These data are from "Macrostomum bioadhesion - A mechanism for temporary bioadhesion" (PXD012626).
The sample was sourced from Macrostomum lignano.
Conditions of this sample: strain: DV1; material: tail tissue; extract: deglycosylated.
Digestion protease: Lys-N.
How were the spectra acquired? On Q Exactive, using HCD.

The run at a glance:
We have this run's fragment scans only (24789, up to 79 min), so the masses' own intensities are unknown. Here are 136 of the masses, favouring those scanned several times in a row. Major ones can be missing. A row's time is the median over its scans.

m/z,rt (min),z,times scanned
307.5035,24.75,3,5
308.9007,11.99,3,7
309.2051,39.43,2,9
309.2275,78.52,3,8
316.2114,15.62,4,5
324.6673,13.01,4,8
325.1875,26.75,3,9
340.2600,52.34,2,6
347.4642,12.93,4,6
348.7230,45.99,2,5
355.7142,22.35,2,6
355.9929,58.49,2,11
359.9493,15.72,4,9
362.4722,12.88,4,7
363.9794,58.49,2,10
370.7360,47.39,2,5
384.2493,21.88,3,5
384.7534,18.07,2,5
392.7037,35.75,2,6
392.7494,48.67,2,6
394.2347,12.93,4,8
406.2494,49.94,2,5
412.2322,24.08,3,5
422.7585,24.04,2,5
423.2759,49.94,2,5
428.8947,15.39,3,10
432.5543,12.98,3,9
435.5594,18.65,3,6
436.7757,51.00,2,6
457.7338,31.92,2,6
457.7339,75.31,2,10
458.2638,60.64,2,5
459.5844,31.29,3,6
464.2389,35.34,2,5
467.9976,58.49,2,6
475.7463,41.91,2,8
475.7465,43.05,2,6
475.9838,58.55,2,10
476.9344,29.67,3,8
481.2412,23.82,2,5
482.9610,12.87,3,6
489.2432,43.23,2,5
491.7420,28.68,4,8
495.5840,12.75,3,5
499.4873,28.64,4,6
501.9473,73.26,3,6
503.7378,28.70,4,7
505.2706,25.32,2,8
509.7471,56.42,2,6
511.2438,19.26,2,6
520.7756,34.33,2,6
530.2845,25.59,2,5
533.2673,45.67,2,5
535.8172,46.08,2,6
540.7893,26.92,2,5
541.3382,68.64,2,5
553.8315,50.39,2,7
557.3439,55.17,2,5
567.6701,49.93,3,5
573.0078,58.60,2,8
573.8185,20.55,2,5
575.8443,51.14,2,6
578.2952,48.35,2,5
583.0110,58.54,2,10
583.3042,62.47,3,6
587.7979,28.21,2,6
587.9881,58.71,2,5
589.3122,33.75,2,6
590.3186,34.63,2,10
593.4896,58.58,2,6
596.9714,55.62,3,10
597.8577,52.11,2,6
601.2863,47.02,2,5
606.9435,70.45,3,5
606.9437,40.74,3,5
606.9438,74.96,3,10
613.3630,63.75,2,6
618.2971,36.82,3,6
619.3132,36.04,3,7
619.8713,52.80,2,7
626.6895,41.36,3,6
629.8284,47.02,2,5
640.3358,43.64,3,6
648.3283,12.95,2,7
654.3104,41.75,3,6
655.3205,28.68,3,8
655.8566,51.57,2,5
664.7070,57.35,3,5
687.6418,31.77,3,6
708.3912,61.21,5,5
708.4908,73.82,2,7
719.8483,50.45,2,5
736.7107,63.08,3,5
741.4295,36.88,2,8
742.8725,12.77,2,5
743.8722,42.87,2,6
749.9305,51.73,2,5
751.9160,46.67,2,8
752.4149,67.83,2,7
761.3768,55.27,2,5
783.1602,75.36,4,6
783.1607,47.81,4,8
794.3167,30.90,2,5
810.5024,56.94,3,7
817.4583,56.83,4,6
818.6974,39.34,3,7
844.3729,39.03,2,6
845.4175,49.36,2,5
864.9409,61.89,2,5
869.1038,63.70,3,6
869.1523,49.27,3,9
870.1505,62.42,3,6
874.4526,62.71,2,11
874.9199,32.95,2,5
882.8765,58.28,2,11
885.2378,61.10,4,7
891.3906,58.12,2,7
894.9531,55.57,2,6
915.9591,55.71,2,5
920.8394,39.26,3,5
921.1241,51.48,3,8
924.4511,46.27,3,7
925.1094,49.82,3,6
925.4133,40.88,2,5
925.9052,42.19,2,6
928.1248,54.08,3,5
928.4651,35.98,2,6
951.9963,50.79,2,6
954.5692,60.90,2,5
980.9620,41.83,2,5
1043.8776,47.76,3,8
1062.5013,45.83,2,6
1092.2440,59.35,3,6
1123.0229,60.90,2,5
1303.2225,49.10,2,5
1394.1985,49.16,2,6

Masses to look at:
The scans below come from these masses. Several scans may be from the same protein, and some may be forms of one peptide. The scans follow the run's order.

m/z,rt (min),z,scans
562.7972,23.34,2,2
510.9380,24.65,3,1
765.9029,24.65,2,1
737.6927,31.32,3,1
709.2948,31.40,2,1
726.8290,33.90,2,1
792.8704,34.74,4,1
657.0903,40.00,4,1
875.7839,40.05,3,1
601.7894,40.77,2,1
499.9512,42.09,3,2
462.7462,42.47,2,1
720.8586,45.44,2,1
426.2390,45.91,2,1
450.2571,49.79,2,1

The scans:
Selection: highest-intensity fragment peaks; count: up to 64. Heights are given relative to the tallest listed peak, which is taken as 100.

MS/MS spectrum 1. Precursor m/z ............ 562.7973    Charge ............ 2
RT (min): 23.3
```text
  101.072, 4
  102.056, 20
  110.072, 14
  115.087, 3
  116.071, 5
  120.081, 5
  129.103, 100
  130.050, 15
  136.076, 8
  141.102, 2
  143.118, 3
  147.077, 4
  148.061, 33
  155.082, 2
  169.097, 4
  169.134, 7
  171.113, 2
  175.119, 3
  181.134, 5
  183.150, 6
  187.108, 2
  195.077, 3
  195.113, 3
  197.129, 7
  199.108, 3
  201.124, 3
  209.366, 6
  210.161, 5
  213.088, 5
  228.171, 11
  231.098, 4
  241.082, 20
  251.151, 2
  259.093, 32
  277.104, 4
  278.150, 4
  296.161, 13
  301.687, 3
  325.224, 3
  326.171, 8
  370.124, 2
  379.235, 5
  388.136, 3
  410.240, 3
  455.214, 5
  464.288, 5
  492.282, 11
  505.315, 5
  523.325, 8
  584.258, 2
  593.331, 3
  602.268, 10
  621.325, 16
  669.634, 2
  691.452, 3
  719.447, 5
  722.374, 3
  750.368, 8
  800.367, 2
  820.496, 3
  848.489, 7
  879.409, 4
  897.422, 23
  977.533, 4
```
Fragment assignments:
y1+: 148.061
y2+: 277.104
y5+: 602.268
y7+: 800.367
y8+: 897.422
b2+: 228.171
b3+: 325.224
b5+: 523.325
b7+: 719.447
b8+: 848.489
b9+: 977.533
y1-H2O+: 130.050
y2-H2O+: 259.093
y3-H2O+: 388.136
y5-H2O+: 584.258
y8-H2O+: 879.409
b2-H2O+: 210.161
b5-H2O+: 505.315
b6-H2O++: 301.687
a7+: 691.452
a8+: 820.496
int(PPT-H2O): 278.150
int(PPT): 296.161
int(PVE): 326.171
int(PVEE): 455.214
int(PPTPV): 492.282
int(PPTPVE): 621.325
immonium E: 102.056
Hits: {"KVPPTPVEEE": "almost certain"}
Protein: Thioredoxin domain-containing protein (A0A1I8J861)

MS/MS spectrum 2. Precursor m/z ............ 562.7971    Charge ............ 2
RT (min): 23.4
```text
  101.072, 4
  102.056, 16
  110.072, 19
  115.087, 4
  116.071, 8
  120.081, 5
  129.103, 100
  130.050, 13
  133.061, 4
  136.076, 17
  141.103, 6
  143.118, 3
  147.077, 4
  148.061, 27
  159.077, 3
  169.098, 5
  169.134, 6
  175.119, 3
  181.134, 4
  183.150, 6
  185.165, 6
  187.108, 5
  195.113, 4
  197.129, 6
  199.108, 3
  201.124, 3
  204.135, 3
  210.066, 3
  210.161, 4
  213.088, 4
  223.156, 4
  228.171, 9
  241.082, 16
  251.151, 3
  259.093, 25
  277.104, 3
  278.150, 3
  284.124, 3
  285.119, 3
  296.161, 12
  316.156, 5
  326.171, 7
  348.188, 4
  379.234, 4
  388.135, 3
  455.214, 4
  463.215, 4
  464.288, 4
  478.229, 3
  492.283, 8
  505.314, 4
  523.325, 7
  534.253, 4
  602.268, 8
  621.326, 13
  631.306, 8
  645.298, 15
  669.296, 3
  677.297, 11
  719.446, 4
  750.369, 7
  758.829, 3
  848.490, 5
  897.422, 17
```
Same precursor as scan 1 and at about the same time. Shared peaks include that scan's b2+, b5+, b7+, b8+, y1+, y2+, y5+ and y8+.
Fragment assignments:
y1+: 148.061
y2+: 277.104
y5+: 602.268
y8+: 897.422
b2+: 228.171
b5+: 523.325
b7+: 719.446
b8+: 848.490
y1-H2O+: 130.050
y2-H2O+: 259.093
y3-H2O+: 388.135
b2-H2O+: 210.161
b5-H2O+: 505.314
int(PPT-H2O): 278.150
int(PPT): 296.161
int(PVE): 326.171
int(PVEE): 455.214
int(PPTPV): 492.283
int(PPTPVE): 621.326
immonium E: 102.056
Hits: {"KVPPTPVEEE": "almost certain"}
Protein: Thioredoxin domain-containing protein (A0A1I8J861)

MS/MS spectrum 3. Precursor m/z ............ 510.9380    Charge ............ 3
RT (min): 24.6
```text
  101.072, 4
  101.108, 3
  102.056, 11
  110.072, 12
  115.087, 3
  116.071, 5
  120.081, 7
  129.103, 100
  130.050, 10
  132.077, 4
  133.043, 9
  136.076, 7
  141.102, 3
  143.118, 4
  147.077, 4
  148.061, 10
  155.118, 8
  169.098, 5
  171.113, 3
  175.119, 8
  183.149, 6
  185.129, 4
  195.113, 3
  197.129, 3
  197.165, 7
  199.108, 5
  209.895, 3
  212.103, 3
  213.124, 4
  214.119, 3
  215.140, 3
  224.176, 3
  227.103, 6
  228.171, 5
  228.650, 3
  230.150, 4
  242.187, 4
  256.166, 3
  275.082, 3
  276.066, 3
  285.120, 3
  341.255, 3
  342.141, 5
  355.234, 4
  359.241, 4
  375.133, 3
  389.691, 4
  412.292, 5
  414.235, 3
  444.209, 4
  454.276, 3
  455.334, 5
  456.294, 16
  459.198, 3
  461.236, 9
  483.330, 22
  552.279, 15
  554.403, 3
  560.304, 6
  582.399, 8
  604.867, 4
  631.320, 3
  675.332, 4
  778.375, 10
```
Fragment assignments:
y1+: 148.061
y4+: 461.236
y5+: 560.304
y6+: 675.332
b2+: 228.171
b3+: 341.255
b4+: 412.292
b5+: 483.330
b6+: 582.399
y1-H2O+: 130.050
y4-NH3+: 444.209
a1+: 101.108
a5+: 455.334
a6+: 554.403
int(LAA): 256.166
int(VLAA): 355.234
int(C[+57.0215]DV): 375.133
int(DVKA): 414.235
immonium E: 102.056
immonium C(cam): 133.043
Hits: {"KVLAAVNC[+57.0215]DVKANE": "almost certain"}
Protein: Thioredoxin domain-containing protein (A0A1I8J861)

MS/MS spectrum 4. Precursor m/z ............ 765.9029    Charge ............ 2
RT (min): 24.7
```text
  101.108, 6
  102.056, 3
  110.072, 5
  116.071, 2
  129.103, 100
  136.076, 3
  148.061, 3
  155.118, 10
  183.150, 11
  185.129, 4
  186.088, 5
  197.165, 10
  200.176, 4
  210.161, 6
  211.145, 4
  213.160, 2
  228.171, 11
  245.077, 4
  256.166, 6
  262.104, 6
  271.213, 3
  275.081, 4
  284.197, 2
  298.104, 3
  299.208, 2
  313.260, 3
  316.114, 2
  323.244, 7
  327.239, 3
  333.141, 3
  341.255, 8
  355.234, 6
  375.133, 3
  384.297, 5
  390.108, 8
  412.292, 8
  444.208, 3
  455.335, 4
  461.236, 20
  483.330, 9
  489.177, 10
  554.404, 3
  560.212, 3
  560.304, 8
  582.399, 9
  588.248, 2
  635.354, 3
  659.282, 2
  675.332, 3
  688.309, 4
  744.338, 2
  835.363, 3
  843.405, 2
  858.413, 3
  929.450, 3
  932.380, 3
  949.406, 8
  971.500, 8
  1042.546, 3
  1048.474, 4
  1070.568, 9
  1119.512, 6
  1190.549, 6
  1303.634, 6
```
Same neutral mass as scan 3, at another charge and at about the same time. Recurring here: that scan's b3+, b4+, b5+, b6+, y1+, y4+, y5+ and y6+.
Fragment assignments:
y1+: 148.061
y2+: 262.104
y3+: 333.141
y4+: 461.236
y5+: 560.304
y6+: 675.332
y7+: 835.363
y8+: 949.406
y9+: 1048.474
y10+: 1119.512
y11+: 1190.549
y12+: 1303.634
b2+: 228.171
b3+: 341.255
b4+: 412.292
b5+: 483.330
b6+: 582.399
b9+: 971.500
b10+: 1070.568
b12++: 635.354
y2-NH3+: 245.077
y3-NH3+: 316.114
y4-NH3+: 444.208
y8-NH3+: 932.380
b2-H2O+: 210.161
b2-NH3+: 211.145
b3-H2O+: 323.244
a1+: 101.108
a2+: 200.176
a3+: 313.260
a4+: 384.297
a5+: 455.335
a6+: 554.404
int(LA): 185.129
int(AN): 186.088
int(VL): 213.160
int(LAA): 256.166
int(NC[+57.0215]): 275.081
int(VLA): 284.197
int(VKA): 299.208
int(VLAA): 355.234
int(C[+57.0215]DV): 375.133
int(NC[+57.0215]D): 390.108
int(VNC[+57.0215]D): 489.177
immonium E: 102.056
Hits: {"KVLAAVNC[+57.0215]DVKANE": "almost certain"}
Protein: Thioredoxin domain-containing protein (A0A1I8J861)

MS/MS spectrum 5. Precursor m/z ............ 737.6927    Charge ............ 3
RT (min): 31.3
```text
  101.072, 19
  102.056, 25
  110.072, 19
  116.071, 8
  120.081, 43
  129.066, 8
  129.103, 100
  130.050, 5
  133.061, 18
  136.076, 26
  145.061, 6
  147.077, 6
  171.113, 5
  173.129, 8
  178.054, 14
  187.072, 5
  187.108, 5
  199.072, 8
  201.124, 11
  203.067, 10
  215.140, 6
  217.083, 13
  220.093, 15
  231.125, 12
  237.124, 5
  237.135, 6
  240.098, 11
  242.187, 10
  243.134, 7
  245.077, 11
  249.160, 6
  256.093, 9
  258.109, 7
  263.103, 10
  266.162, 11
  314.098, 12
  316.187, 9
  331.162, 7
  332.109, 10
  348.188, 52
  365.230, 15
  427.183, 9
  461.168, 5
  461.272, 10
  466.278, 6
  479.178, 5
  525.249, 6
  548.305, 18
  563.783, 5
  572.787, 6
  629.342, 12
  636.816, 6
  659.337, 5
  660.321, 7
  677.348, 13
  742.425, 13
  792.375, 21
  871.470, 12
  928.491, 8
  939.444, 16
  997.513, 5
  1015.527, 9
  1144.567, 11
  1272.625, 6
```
Fragment assignments:
y1+: 133.061
y2+: 220.093
y3+: 348.188
y4+: 461.272
y5+: 548.305
y6+: 677.348
y7+: 792.375
y8+: 939.444
b2+: 266.162
b3+: 365.230
b4+: 466.278
b5+: 629.342
b6+: 742.425
b7+: 871.470
b8+: 928.491
b9+: 1015.527
b10+: 1144.567
b10++: 572.787
b11+: 1272.625
b11++: 636.816
y2-NH3+: 203.067
y3-NH3+: 331.162
y6-H2O+: 659.337
y6-NH3+: 660.321
y9-H2O++: 525.249
b9-H2O+: 997.513
b10-H2O++: 563.783
int(GS): 145.061
int(VT-CO): 173.129
int(EG): 187.072
int(SE-H2O): 199.072
int(VT): 201.124
int(LE-CO): 215.140
int(SE): 217.083
int(HV): 237.135
int(EQ-H2O): 240.098
int(IK): 242.187
int(LE): 243.134
int(DE): 245.077
int(EQ): 258.109
int(FD): 263.103
int(DES-H2O): 314.098
int(DES): 332.109
int(FDES): 479.178
immonium Q: 101.072
immonium E: 102.056
immonium H: 110.072
immonium F: 120.081
immonium Y: 136.076
Hits: {"KHVTYLEGSEQFDESIKSN": "almost certain"}
Protein: Thioredoxin domain-containing protein (A0A1I8J861)

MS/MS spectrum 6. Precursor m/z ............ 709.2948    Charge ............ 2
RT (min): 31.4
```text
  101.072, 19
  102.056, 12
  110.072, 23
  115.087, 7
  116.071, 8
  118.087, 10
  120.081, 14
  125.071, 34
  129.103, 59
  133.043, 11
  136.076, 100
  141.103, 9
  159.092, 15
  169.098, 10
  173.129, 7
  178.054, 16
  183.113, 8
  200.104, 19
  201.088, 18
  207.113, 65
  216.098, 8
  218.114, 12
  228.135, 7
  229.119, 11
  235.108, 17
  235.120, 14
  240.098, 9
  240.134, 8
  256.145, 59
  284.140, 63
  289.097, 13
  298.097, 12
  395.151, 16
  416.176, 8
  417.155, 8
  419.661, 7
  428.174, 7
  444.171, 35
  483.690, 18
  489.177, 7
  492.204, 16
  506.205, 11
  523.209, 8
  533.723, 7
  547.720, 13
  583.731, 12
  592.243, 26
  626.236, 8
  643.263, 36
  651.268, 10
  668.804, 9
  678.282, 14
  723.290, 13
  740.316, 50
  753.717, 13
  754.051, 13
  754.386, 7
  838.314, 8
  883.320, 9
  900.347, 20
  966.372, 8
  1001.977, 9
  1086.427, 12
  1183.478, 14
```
Fragment assignments:
y2+: 218.114
y4+: 506.205
y5+: 643.263
y6+: 740.316
y7+: 900.347
y8+: 1086.427
y9+: 1183.478
y9++: 592.243
b2+: 235.108
y2-H2O+: 200.104
y2-NH3+: 201.088
y4-NH3+: 489.177
y5-NH3+: 626.236
y6-NH3+: 723.290
y7-NH3+: 883.320
y9-NH3++: 583.731
a2+: 207.113
int(AP-CO): 141.103
int(AP): 169.098
int(PH): 235.120
int(PW-CO): 256.145
int(PW): 284.140
int(C[+57.0215]Q): 289.097
int(HC[+57.0215]): 298.097
int(C[+57.0215]PH): 395.151
int(C[+57.0215]QQ): 417.155
int(PWC[+57.0215]): 444.171
int(PHC[+57.0215]Q): 523.209
int(PHC[+57.0215]QQ): 651.268
int(PWC[+57.0215]PH): 678.282
int(PWC[+57.0215]PHC[+57.0215]): 838.314
immonium Q: 101.072
immonium H: 110.072
immonium C(cam): 133.043
immonium Y: 136.076
immonium W: 159.092
Hits: {"YAPWC[+57.0215]PHC[+57.0215]QQA": "almost certain"}
Protein: Thioredoxin domain-containing protein (A0A1I8J861)

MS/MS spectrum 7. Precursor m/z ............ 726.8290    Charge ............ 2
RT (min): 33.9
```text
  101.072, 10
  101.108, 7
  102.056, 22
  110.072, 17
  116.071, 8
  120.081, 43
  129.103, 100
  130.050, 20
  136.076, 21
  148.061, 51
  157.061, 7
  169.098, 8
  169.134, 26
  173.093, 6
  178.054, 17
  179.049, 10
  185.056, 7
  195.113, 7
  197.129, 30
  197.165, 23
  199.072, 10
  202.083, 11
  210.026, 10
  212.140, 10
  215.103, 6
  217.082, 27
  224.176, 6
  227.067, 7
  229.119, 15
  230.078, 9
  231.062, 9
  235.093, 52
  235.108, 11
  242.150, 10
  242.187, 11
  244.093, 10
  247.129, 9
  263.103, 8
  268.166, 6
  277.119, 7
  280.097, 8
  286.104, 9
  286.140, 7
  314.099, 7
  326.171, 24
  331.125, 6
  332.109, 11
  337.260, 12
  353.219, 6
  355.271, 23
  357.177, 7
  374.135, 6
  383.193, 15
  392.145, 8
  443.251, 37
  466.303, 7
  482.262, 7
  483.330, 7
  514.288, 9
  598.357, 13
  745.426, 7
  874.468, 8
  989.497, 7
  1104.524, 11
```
Fragment assignments:
y1+: 148.061
y2+: 235.093
b2+: 242.187
b3+: 355.271
b4+: 483.330
b5+: 598.357
b6+: 745.426
b7+: 874.468
b8+: 989.497
b9+: 1104.524
y1-H2O+: 130.050
y2-H2O+: 217.082
y3-H2O+: 331.125
y3-NH3+: 332.109
b2-H2O+: 224.176
b3-H2O+: 337.260
b4-NH3+: 466.303
a1+: 101.108
int(IQD): 357.177
int(DFE-H2O): 374.135
int(DFE): 392.145
immonium Q: 101.072
immonium E: 102.056
immonium F: 120.081
Hits: {"KLIQDFEDDNSE": "almost certain"}
Protein: a variant or close relative of Thioredoxin domain-containing protein (A0A1I8J861)

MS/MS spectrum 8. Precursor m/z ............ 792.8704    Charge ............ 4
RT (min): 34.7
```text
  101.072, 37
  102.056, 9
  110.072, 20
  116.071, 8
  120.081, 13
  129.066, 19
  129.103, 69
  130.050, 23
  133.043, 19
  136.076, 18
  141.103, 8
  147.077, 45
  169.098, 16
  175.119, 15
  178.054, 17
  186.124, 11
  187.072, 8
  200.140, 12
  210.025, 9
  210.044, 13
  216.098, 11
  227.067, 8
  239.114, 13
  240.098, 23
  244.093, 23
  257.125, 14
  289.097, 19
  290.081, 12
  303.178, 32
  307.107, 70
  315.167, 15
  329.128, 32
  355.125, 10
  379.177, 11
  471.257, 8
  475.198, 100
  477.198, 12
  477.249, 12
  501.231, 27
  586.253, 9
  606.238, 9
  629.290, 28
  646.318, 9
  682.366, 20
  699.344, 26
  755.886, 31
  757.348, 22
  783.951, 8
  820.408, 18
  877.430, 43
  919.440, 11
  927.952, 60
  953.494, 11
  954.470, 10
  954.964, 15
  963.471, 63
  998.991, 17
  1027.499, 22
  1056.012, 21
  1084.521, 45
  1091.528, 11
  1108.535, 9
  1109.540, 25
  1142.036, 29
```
Fragment assignments:
y1+: 175.119
y2+: 303.178
y5+: 682.366
y7+: 953.494
y7++: 477.249
y11++: 699.344
y12++: 755.886
y13++: 820.408
y14++: 877.430
y15++: 927.952
y16++: 963.471
y17++: 998.991
y18++: 1027.499
y19++: 1056.012
y20++: 1084.521
y21++: 1142.036
b2+: 200.140
b3+: 315.167
b5+: 501.231
b6+: 629.290
b7+: 757.348
b7++: 379.177
b12++: 586.253
y15-NH3++: 919.440
y16-H2O++: 954.470
y16-NH3++: 954.964
int(GA): 129.066
int(AD): 187.072
int(TN): 216.098
int(QD): 244.093
int(QQ): 257.125
immonium Q: 101.072
immonium E: 102.056
immonium H: 110.072
Hits: {"KADGEQQQDGGGAATNELTEVDRDLHEQR isolated at M+1": "almost certain"}
Protein: TLC domain-containing protein (A0A1I8HMR7)

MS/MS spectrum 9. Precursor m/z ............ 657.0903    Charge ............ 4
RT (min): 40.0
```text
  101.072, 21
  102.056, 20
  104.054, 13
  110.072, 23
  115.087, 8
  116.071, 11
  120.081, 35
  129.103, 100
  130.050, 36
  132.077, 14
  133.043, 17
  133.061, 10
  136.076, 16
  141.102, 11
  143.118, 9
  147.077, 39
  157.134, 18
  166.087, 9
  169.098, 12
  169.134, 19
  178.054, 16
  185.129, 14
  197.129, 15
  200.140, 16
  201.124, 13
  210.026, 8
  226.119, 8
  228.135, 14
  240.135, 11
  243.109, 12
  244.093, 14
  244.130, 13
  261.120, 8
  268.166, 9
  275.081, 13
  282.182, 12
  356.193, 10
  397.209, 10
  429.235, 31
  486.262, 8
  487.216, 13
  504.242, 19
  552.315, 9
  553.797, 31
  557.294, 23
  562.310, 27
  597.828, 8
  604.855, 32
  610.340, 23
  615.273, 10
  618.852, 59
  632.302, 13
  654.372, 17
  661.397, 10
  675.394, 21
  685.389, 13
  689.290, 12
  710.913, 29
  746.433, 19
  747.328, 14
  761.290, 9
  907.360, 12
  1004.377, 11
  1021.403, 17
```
Fragment assignments:
y1+: 147.077
y2+: 261.120
y4+: 504.242
y5+: 632.302
y6+: 747.328
y7+: 907.360
y8+: 1021.403
b2+: 244.130
b4+: 486.262
b5+: 557.294
b6+: 685.389
b11++: 562.310
b12++: 618.852
b13++: 675.394
b14++: 710.913
b15++: 746.433
y1-NH3+: 130.050
y2-H2O+: 243.109
y2-NH3+: 244.093
y4-NH3+: 487.216
y5-NH3+: 615.273
y8-NH3+: 1004.377
b2-H2O+: 226.119
b11-NH3++: 553.797
b12-NH3++: 610.340
int(LA-CO): 157.134
int(PV-CO): 169.134
int(LA): 185.129
int(PV): 197.129
int(AK): 200.140
int(NI): 228.135
int(PVA): 268.166
int(NC[+57.0215]): 275.081
int(AGNI): 356.193
int(PVAGNI): 552.315
immonium Q: 101.072
immonium E: 102.056
immonium C(cam): 133.043
Hits: {"KDLEAKPVAGNILAAINC[+57.0215]DQKDNQ": "almost certain"}
Protein: Thioredoxin domain-containing protein (A0A1I8J861)

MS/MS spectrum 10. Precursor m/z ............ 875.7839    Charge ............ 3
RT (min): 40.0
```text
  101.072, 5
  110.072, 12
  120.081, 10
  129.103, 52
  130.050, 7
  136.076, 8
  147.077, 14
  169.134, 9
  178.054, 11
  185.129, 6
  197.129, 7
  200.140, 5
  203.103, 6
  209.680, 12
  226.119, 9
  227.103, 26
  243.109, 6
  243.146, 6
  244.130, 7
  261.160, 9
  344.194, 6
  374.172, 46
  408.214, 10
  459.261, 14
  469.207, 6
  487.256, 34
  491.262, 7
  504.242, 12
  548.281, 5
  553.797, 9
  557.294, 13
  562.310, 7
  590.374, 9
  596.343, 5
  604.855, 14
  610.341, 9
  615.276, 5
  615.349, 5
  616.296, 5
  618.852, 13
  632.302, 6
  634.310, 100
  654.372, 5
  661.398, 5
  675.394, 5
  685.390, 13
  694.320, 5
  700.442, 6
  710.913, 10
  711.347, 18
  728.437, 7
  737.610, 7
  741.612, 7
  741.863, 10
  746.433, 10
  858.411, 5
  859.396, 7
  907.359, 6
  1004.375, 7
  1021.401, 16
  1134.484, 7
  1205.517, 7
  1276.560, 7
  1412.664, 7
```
Same neutral mass as scan 9, in a different charge state and at about the same time. Shared peaks include that scan's b13++, b14++, b15++, y1+, y4+, y5+, y7+ and y8+.
Fragment assignments:
y1+: 147.077
y4+: 504.242
y5+: 632.302
y6++: 374.172
y7+: 907.359
y8+: 1021.401
y9+: 1134.484
y10+: 1205.517
y11+: 1276.560
b2+: 244.130
b5+: 557.294
b6+: 685.390
b11++: 562.310
b12++: 618.852
b13++: 675.394
b14++: 710.913
b15++: 746.433
y1-NH3+: 130.050
y2-H2O+: 243.109
y5-NH3+: 615.276
y8-NH3+: 1004.375
b2-H2O+: 226.119
b2-NH3+: 227.103
b11-NH3++: 553.797
b12-NH3++: 610.341
immonium Q: 101.072
Hits: {"KDLEAKPVAGNILAAINC[+57.0215]DQKDNQ": "almost certain"}
Protein: Thioredoxin domain-containing protein (A0A1I8J861)

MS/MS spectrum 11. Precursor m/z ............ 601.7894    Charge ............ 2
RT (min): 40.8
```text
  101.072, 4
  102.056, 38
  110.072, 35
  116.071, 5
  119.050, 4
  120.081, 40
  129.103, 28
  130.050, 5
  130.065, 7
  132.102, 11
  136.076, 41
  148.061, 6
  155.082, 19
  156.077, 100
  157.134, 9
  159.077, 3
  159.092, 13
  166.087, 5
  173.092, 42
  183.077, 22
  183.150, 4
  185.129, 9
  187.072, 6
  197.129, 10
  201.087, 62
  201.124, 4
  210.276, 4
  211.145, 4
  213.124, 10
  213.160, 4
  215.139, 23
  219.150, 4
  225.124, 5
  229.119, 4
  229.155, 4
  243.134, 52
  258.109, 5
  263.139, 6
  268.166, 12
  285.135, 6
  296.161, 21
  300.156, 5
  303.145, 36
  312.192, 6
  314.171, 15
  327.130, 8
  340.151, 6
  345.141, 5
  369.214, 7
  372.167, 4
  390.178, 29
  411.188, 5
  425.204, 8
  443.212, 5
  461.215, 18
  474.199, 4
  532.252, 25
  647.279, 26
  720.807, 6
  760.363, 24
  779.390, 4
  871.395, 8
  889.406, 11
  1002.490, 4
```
Fragment assignments:
y1+: 156.077
y2+: 303.145
y3+: 390.178
y4+: 461.215
y5+: 532.252
y6+: 647.279
y7+: 760.363
y8+: 889.406
y9+: 1002.490
b2+: 201.087
b3+: 314.171
b4+: 443.212
y2-H2O+: 285.135
y3-H2O+: 372.167
y8-H2O+: 871.395
b2-H2O+: 183.077
b3-H2O+: 296.161
b4-H2O+: 425.204
a1+: 102.056
a2+: 173.092
int(AL-CO): 157.134
int(AS): 159.077
int(AL): 185.129
int(DA): 187.072
int(LD-CO): 201.124
int(LE-CO): 215.139
int(LE-H2O): 225.124
int(LD): 229.119
int(LE): 243.134
int(DAA): 258.109
int(LDA): 300.156
int(DAAS): 345.141
immonium H: 110.072
immonium F: 120.081
Hits: {"EALELDAASFH": "almost certain"}
Protein: Thioredoxin domain-containing protein (A0A1I8J861)

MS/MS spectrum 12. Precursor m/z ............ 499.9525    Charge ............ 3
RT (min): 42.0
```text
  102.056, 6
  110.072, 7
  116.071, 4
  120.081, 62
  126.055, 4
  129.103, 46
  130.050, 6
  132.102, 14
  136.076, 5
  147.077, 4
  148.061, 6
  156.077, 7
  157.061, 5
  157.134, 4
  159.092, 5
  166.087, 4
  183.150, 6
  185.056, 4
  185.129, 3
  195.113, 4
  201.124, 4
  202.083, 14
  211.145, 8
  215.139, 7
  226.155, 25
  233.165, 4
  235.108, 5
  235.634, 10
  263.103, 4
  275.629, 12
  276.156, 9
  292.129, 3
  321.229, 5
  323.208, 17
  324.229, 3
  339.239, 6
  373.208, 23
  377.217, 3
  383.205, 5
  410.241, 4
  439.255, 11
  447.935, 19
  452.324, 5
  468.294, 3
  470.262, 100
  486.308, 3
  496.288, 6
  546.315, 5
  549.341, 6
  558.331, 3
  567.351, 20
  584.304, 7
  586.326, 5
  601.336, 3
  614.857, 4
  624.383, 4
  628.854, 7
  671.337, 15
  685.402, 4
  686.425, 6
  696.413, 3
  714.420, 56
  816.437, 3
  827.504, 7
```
Fragment assignments:
y1+: 148.061
y2+: 276.156
y3+: 373.208
y4+: 470.262
y4++: 235.634
y5+: 584.304
y6+: 671.337
b2+: 226.155
b3+: 339.239
b4+: 452.324
b5+: 567.351
b6+: 714.420
b7+: 827.504
y1-H2O+: 130.050
b3-H2O+: 321.229
b5-H2O+: 549.341
b6-H2O+: 696.413
a6+: 686.425
int(PL-CO): 183.150
int(PP): 195.113
int(IS): 201.124
int(SN): 202.083
int(PL): 211.145
int(DF-CO): 235.108
int(DF): 263.103
int(PPK): 323.208
int(PLL): 324.229
int(PLLD): 439.255
int(PLLDF): 586.326
immonium E: 102.056
immonium F: 120.081
Hits: {"KPLLDFISNPPKE": "highly likely"}
Protein: Thioredoxin domain-containing protein (A0A1I8J861)

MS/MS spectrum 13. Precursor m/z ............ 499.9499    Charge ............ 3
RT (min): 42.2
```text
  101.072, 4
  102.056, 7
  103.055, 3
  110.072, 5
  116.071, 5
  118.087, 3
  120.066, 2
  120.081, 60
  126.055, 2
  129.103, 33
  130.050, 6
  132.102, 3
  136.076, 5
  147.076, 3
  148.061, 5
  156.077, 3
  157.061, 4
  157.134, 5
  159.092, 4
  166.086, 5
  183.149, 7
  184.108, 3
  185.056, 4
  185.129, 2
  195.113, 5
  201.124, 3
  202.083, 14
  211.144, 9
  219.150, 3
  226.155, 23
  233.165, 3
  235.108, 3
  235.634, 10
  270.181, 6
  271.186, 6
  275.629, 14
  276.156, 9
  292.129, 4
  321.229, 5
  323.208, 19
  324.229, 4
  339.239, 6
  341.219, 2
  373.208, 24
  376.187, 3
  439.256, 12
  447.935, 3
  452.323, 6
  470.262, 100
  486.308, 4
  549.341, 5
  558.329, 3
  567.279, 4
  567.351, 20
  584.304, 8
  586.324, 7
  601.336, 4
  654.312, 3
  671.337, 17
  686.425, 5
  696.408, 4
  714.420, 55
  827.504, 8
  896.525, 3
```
The same precursor as scan 12 and at about the same time. The peaks in common include that scan's b7+, y1+, y2+, y3+, y4+, y4++, y5+ and y6+.
Fragment assignments:
y1+: 148.061
y2+: 276.156
y3+: 373.208
y4+: 470.262
y4++: 235.634
y5+: 584.304
y6+: 671.337
b2+: 226.155
b3+: 339.239
b4+: 452.323
b5+: 567.351
b6+: 714.420
b7+: 827.504
y1-H2O+: 130.050
y5-NH3+: 567.279
y6-NH3+: 654.312
b3-H2O+: 321.229
b5-H2O+: 549.341
b6-H2O+: 696.408
b8-H2O+: 896.525
a6+: 686.425
int(PL-CO): 183.149
int(PP): 195.113
int(IS): 201.124
int(SN): 202.083
int(PL): 211.144
int(PPK): 323.208
int(PLL): 324.229
int(LDF): 376.187
int(PLLD): 439.256
int(PLLDF): 586.324
immonium E: 102.056
immonium F: 120.081
Hits: {"KPLLDFISNPPKE": "almost certain"}
Protein: Thioredoxin domain-containing protein (A0A1I8J861)

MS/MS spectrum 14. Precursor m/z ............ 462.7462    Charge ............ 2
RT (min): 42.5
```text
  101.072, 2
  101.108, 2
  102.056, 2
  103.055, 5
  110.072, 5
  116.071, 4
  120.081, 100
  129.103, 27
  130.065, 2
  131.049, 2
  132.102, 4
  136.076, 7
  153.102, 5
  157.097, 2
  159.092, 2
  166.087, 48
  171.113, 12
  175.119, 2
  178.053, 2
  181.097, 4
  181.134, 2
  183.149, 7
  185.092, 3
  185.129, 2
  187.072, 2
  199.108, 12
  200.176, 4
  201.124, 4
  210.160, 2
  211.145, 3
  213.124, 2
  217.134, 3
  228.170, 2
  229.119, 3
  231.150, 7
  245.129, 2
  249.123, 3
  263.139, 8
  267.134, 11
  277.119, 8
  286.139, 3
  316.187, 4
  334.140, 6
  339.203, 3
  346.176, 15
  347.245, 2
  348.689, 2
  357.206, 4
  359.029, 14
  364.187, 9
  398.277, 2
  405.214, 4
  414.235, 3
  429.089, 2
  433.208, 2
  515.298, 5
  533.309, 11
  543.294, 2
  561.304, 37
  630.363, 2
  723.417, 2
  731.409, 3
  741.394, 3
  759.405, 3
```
Fragment assignments:
y1+: 166.087
y2+: 267.134
y3+: 364.187
b2+: 228.170
b4+: 414.235
b5+: 561.304
b7+: 759.405
y2-H2O+: 249.123
y3-H2O+: 346.176
b2-H2O+: 210.160
b2-NH3+: 211.145
b3-H2O+: 339.203
b4-NH3++: 199.108
b5-H2O+: 543.294
b7-H2O+: 741.394
a1+: 101.108
a2+: 200.176
a5+: 533.309
a7+: 731.409
int(EG): 187.072
int(VE-CO): 201.124
int(FP-CO): 217.134
int(VE): 229.119
int(FP): 245.129
int(VEG): 286.139
int(EGF): 334.140
int(VEGF): 433.208
immonium E: 102.056
immonium F: 120.081
Hits: {"KVEGFPTF": "almost certain"}
Protein: Thioredoxin domain-containing protein (A0A1I8J861)

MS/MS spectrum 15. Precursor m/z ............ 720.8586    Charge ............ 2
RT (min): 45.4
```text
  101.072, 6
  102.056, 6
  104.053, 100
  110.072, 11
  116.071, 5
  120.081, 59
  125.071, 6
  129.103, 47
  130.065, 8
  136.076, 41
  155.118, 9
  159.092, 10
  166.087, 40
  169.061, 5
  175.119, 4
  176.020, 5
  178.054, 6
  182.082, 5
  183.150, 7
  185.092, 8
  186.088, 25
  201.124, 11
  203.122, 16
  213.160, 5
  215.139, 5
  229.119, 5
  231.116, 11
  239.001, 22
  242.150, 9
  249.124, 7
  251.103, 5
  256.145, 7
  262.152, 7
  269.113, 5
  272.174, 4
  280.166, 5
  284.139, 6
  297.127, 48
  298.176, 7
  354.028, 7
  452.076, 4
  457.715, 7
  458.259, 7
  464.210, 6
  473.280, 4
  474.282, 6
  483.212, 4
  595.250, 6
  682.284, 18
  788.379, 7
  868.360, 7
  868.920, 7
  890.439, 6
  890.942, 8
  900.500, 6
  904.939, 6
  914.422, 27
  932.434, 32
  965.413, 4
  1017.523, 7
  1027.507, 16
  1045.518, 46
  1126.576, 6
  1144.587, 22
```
Fragment assignments:
y1+: 166.087
y2+: 297.127
b4+: 458.259
b7+: 788.379
b9+: 932.434
b10+: 1045.518
b11+: 1144.587
b9-H2O+: 914.422
b9-H2O++: 457.715
b10-H2O+: 1027.507
b11-H2O+: 1126.576
a10+: 1017.523
int(SL): 201.124
int(VM-CO): 203.122
int(LV): 213.160
int(TI): 215.139
int(ID): 229.119
int(VM): 231.116
immonium M: 104.053
immonium F: 120.081
Hits: {"KTIDTNDGSLVMF": "almost certain"}
Protein: Thioredoxin domain-containing protein (A0A1I8J861)

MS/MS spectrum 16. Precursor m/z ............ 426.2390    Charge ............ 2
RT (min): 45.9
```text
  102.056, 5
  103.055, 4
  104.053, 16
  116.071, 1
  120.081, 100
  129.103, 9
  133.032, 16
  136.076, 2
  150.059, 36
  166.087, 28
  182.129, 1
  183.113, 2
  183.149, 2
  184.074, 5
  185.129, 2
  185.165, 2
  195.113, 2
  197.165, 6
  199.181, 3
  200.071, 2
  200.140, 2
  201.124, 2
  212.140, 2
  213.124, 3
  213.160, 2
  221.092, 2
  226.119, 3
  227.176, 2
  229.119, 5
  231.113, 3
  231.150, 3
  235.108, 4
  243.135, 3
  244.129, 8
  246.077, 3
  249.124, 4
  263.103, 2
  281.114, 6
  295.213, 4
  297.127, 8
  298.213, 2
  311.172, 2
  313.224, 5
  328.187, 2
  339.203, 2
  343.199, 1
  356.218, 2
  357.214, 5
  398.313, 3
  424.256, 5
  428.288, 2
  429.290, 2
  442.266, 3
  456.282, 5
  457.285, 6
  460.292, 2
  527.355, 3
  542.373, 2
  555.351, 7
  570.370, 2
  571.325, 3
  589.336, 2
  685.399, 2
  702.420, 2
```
Fragment assignments:
y1+: 150.059
y2+: 297.127
b2+: 200.140
b3+: 313.224
b5+: 555.351
b6+: 702.420
b2-H2O+: 182.129
b2-NH3+: 183.113
b3-H2O+: 295.213
b6-NH3+: 685.399
b6-NH3++: 343.199
a5+: 527.355
int(AL): 185.129
int(LI-CO): 199.181
int(LI): 227.176
int(IE): 243.135
int(ALI): 298.213
int(LIE): 356.218
immonium E: 102.056
immonium M: 104.053
immonium F: 120.081
Hits: {"KALIEFM": "highly likely"}
Protein: Thioredoxin domain-containing protein (A0A1I8J861)

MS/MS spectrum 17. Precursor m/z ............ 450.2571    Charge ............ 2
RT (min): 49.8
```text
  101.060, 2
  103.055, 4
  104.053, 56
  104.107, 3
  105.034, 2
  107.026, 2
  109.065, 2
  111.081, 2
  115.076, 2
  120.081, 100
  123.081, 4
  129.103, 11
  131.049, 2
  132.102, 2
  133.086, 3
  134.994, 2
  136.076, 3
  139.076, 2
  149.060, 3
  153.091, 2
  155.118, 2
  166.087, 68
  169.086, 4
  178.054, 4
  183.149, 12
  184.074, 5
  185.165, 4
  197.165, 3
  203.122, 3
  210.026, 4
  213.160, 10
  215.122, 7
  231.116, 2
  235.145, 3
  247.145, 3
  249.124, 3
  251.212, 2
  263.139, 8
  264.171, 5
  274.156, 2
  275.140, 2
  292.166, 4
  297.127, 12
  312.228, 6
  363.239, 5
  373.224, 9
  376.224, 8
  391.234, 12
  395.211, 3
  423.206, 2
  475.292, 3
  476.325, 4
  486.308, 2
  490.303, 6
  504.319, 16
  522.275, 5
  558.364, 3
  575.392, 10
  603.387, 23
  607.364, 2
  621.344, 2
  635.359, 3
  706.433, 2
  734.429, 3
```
Fragment assignments:
y1+: 166.087
y2+: 297.127
b2+: 292.166
b3+: 391.234
b4+: 504.319
b5+: 603.387
b6+: 734.429
b2-H2O+: 274.156
b2-NH3+: 275.140
b3-H2O+: 373.224
b4-H2O+: 486.308
a2+: 264.171
a3+: 363.239
a4+: 476.325
a5+: 575.392
a6+: 706.433
int(VL-CO): 185.165
int(VM-CO): 203.122
int(VL): 213.160
int(VM): 231.116
int(YV-CO): 235.145
int(YV): 263.139
int(VLV): 312.228
int(YVL): 376.224
int(YVLV): 475.292
immonium M: 104.053
immonium F: 120.081
immonium Y: 136.076
Hits: {"KYVLVMF": "almost certain"}
Protein: Thioredoxin domain-containing protein (A0A1I8J861)

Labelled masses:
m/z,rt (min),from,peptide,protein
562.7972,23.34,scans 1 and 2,KVPPTPVEEE,Thioredoxin domain-containing protein (A0A1I8J861)
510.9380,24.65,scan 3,KVLAAVNC[+57.0215]DVKANE,Thioredoxin domain-containing protein (A0A1I8J861)
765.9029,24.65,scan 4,KVLAAVNC[+57.0215]DVKANE,Thioredoxin domain-containing protein (A0A1I8J861)
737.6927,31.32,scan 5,KHVTYLEGSEQFDESIKSN,Thioredoxin domain-containing protein (A0A1I8J861)
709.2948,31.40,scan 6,YAPWC[+57.0215]PHC[+57.0215]QQA,Thioredoxin domain-containing protein (A0A1I8J861)
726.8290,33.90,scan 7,KLIQDFEDDNSE,a variant or close relative of Thioredoxin domain-containing protein (A0A1I8J861)
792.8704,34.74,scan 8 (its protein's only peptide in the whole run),KADGEQQQDGGGAATNELTEVDRDLHEQR isolated at M+1,TLC domain-containing protein (A0A1I8HMR7) (rests on one peptide)
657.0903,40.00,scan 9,KDLEAKPVAGNILAAINC[+57.0215]DQKDNQ,Thioredoxin domain-containing protein (A0A1I8J861)
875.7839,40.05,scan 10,KDLEAKPVAGNILAAINC[+57.0215]DQKDNQ,Thioredoxin domain-containing protein (A0A1I8J861)
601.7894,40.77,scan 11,EALELDAASFH,Thioredoxin domain-containing protein (A0A1I8J861)
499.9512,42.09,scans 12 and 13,KPLLDFISNPPKE,Thioredoxin domain-containing protein (A0A1I8J861)
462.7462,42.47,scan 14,KVEGFPTF,Thioredoxin domain-containing protein (A0A1I8J861)
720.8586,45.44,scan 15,KTIDTNDGSLVMF,Thioredoxin domain-containing protein (A0A1I8J861)
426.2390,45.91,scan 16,KALIEFM,Thioredoxin domain-containing protein (A0A1I8J861)
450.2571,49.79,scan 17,KYVLVMF,Thioredoxin domain-containing protein (A0A1I8J861)

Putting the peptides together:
- Scans 1, 2, 3, 4, 5, 6, 7, 9, 10, 11, 12, 13, 14, 15, 16 and 17: 12 peptides of Thioredoxin domain-containing protein (A0A1I8J861) or of its close relatives.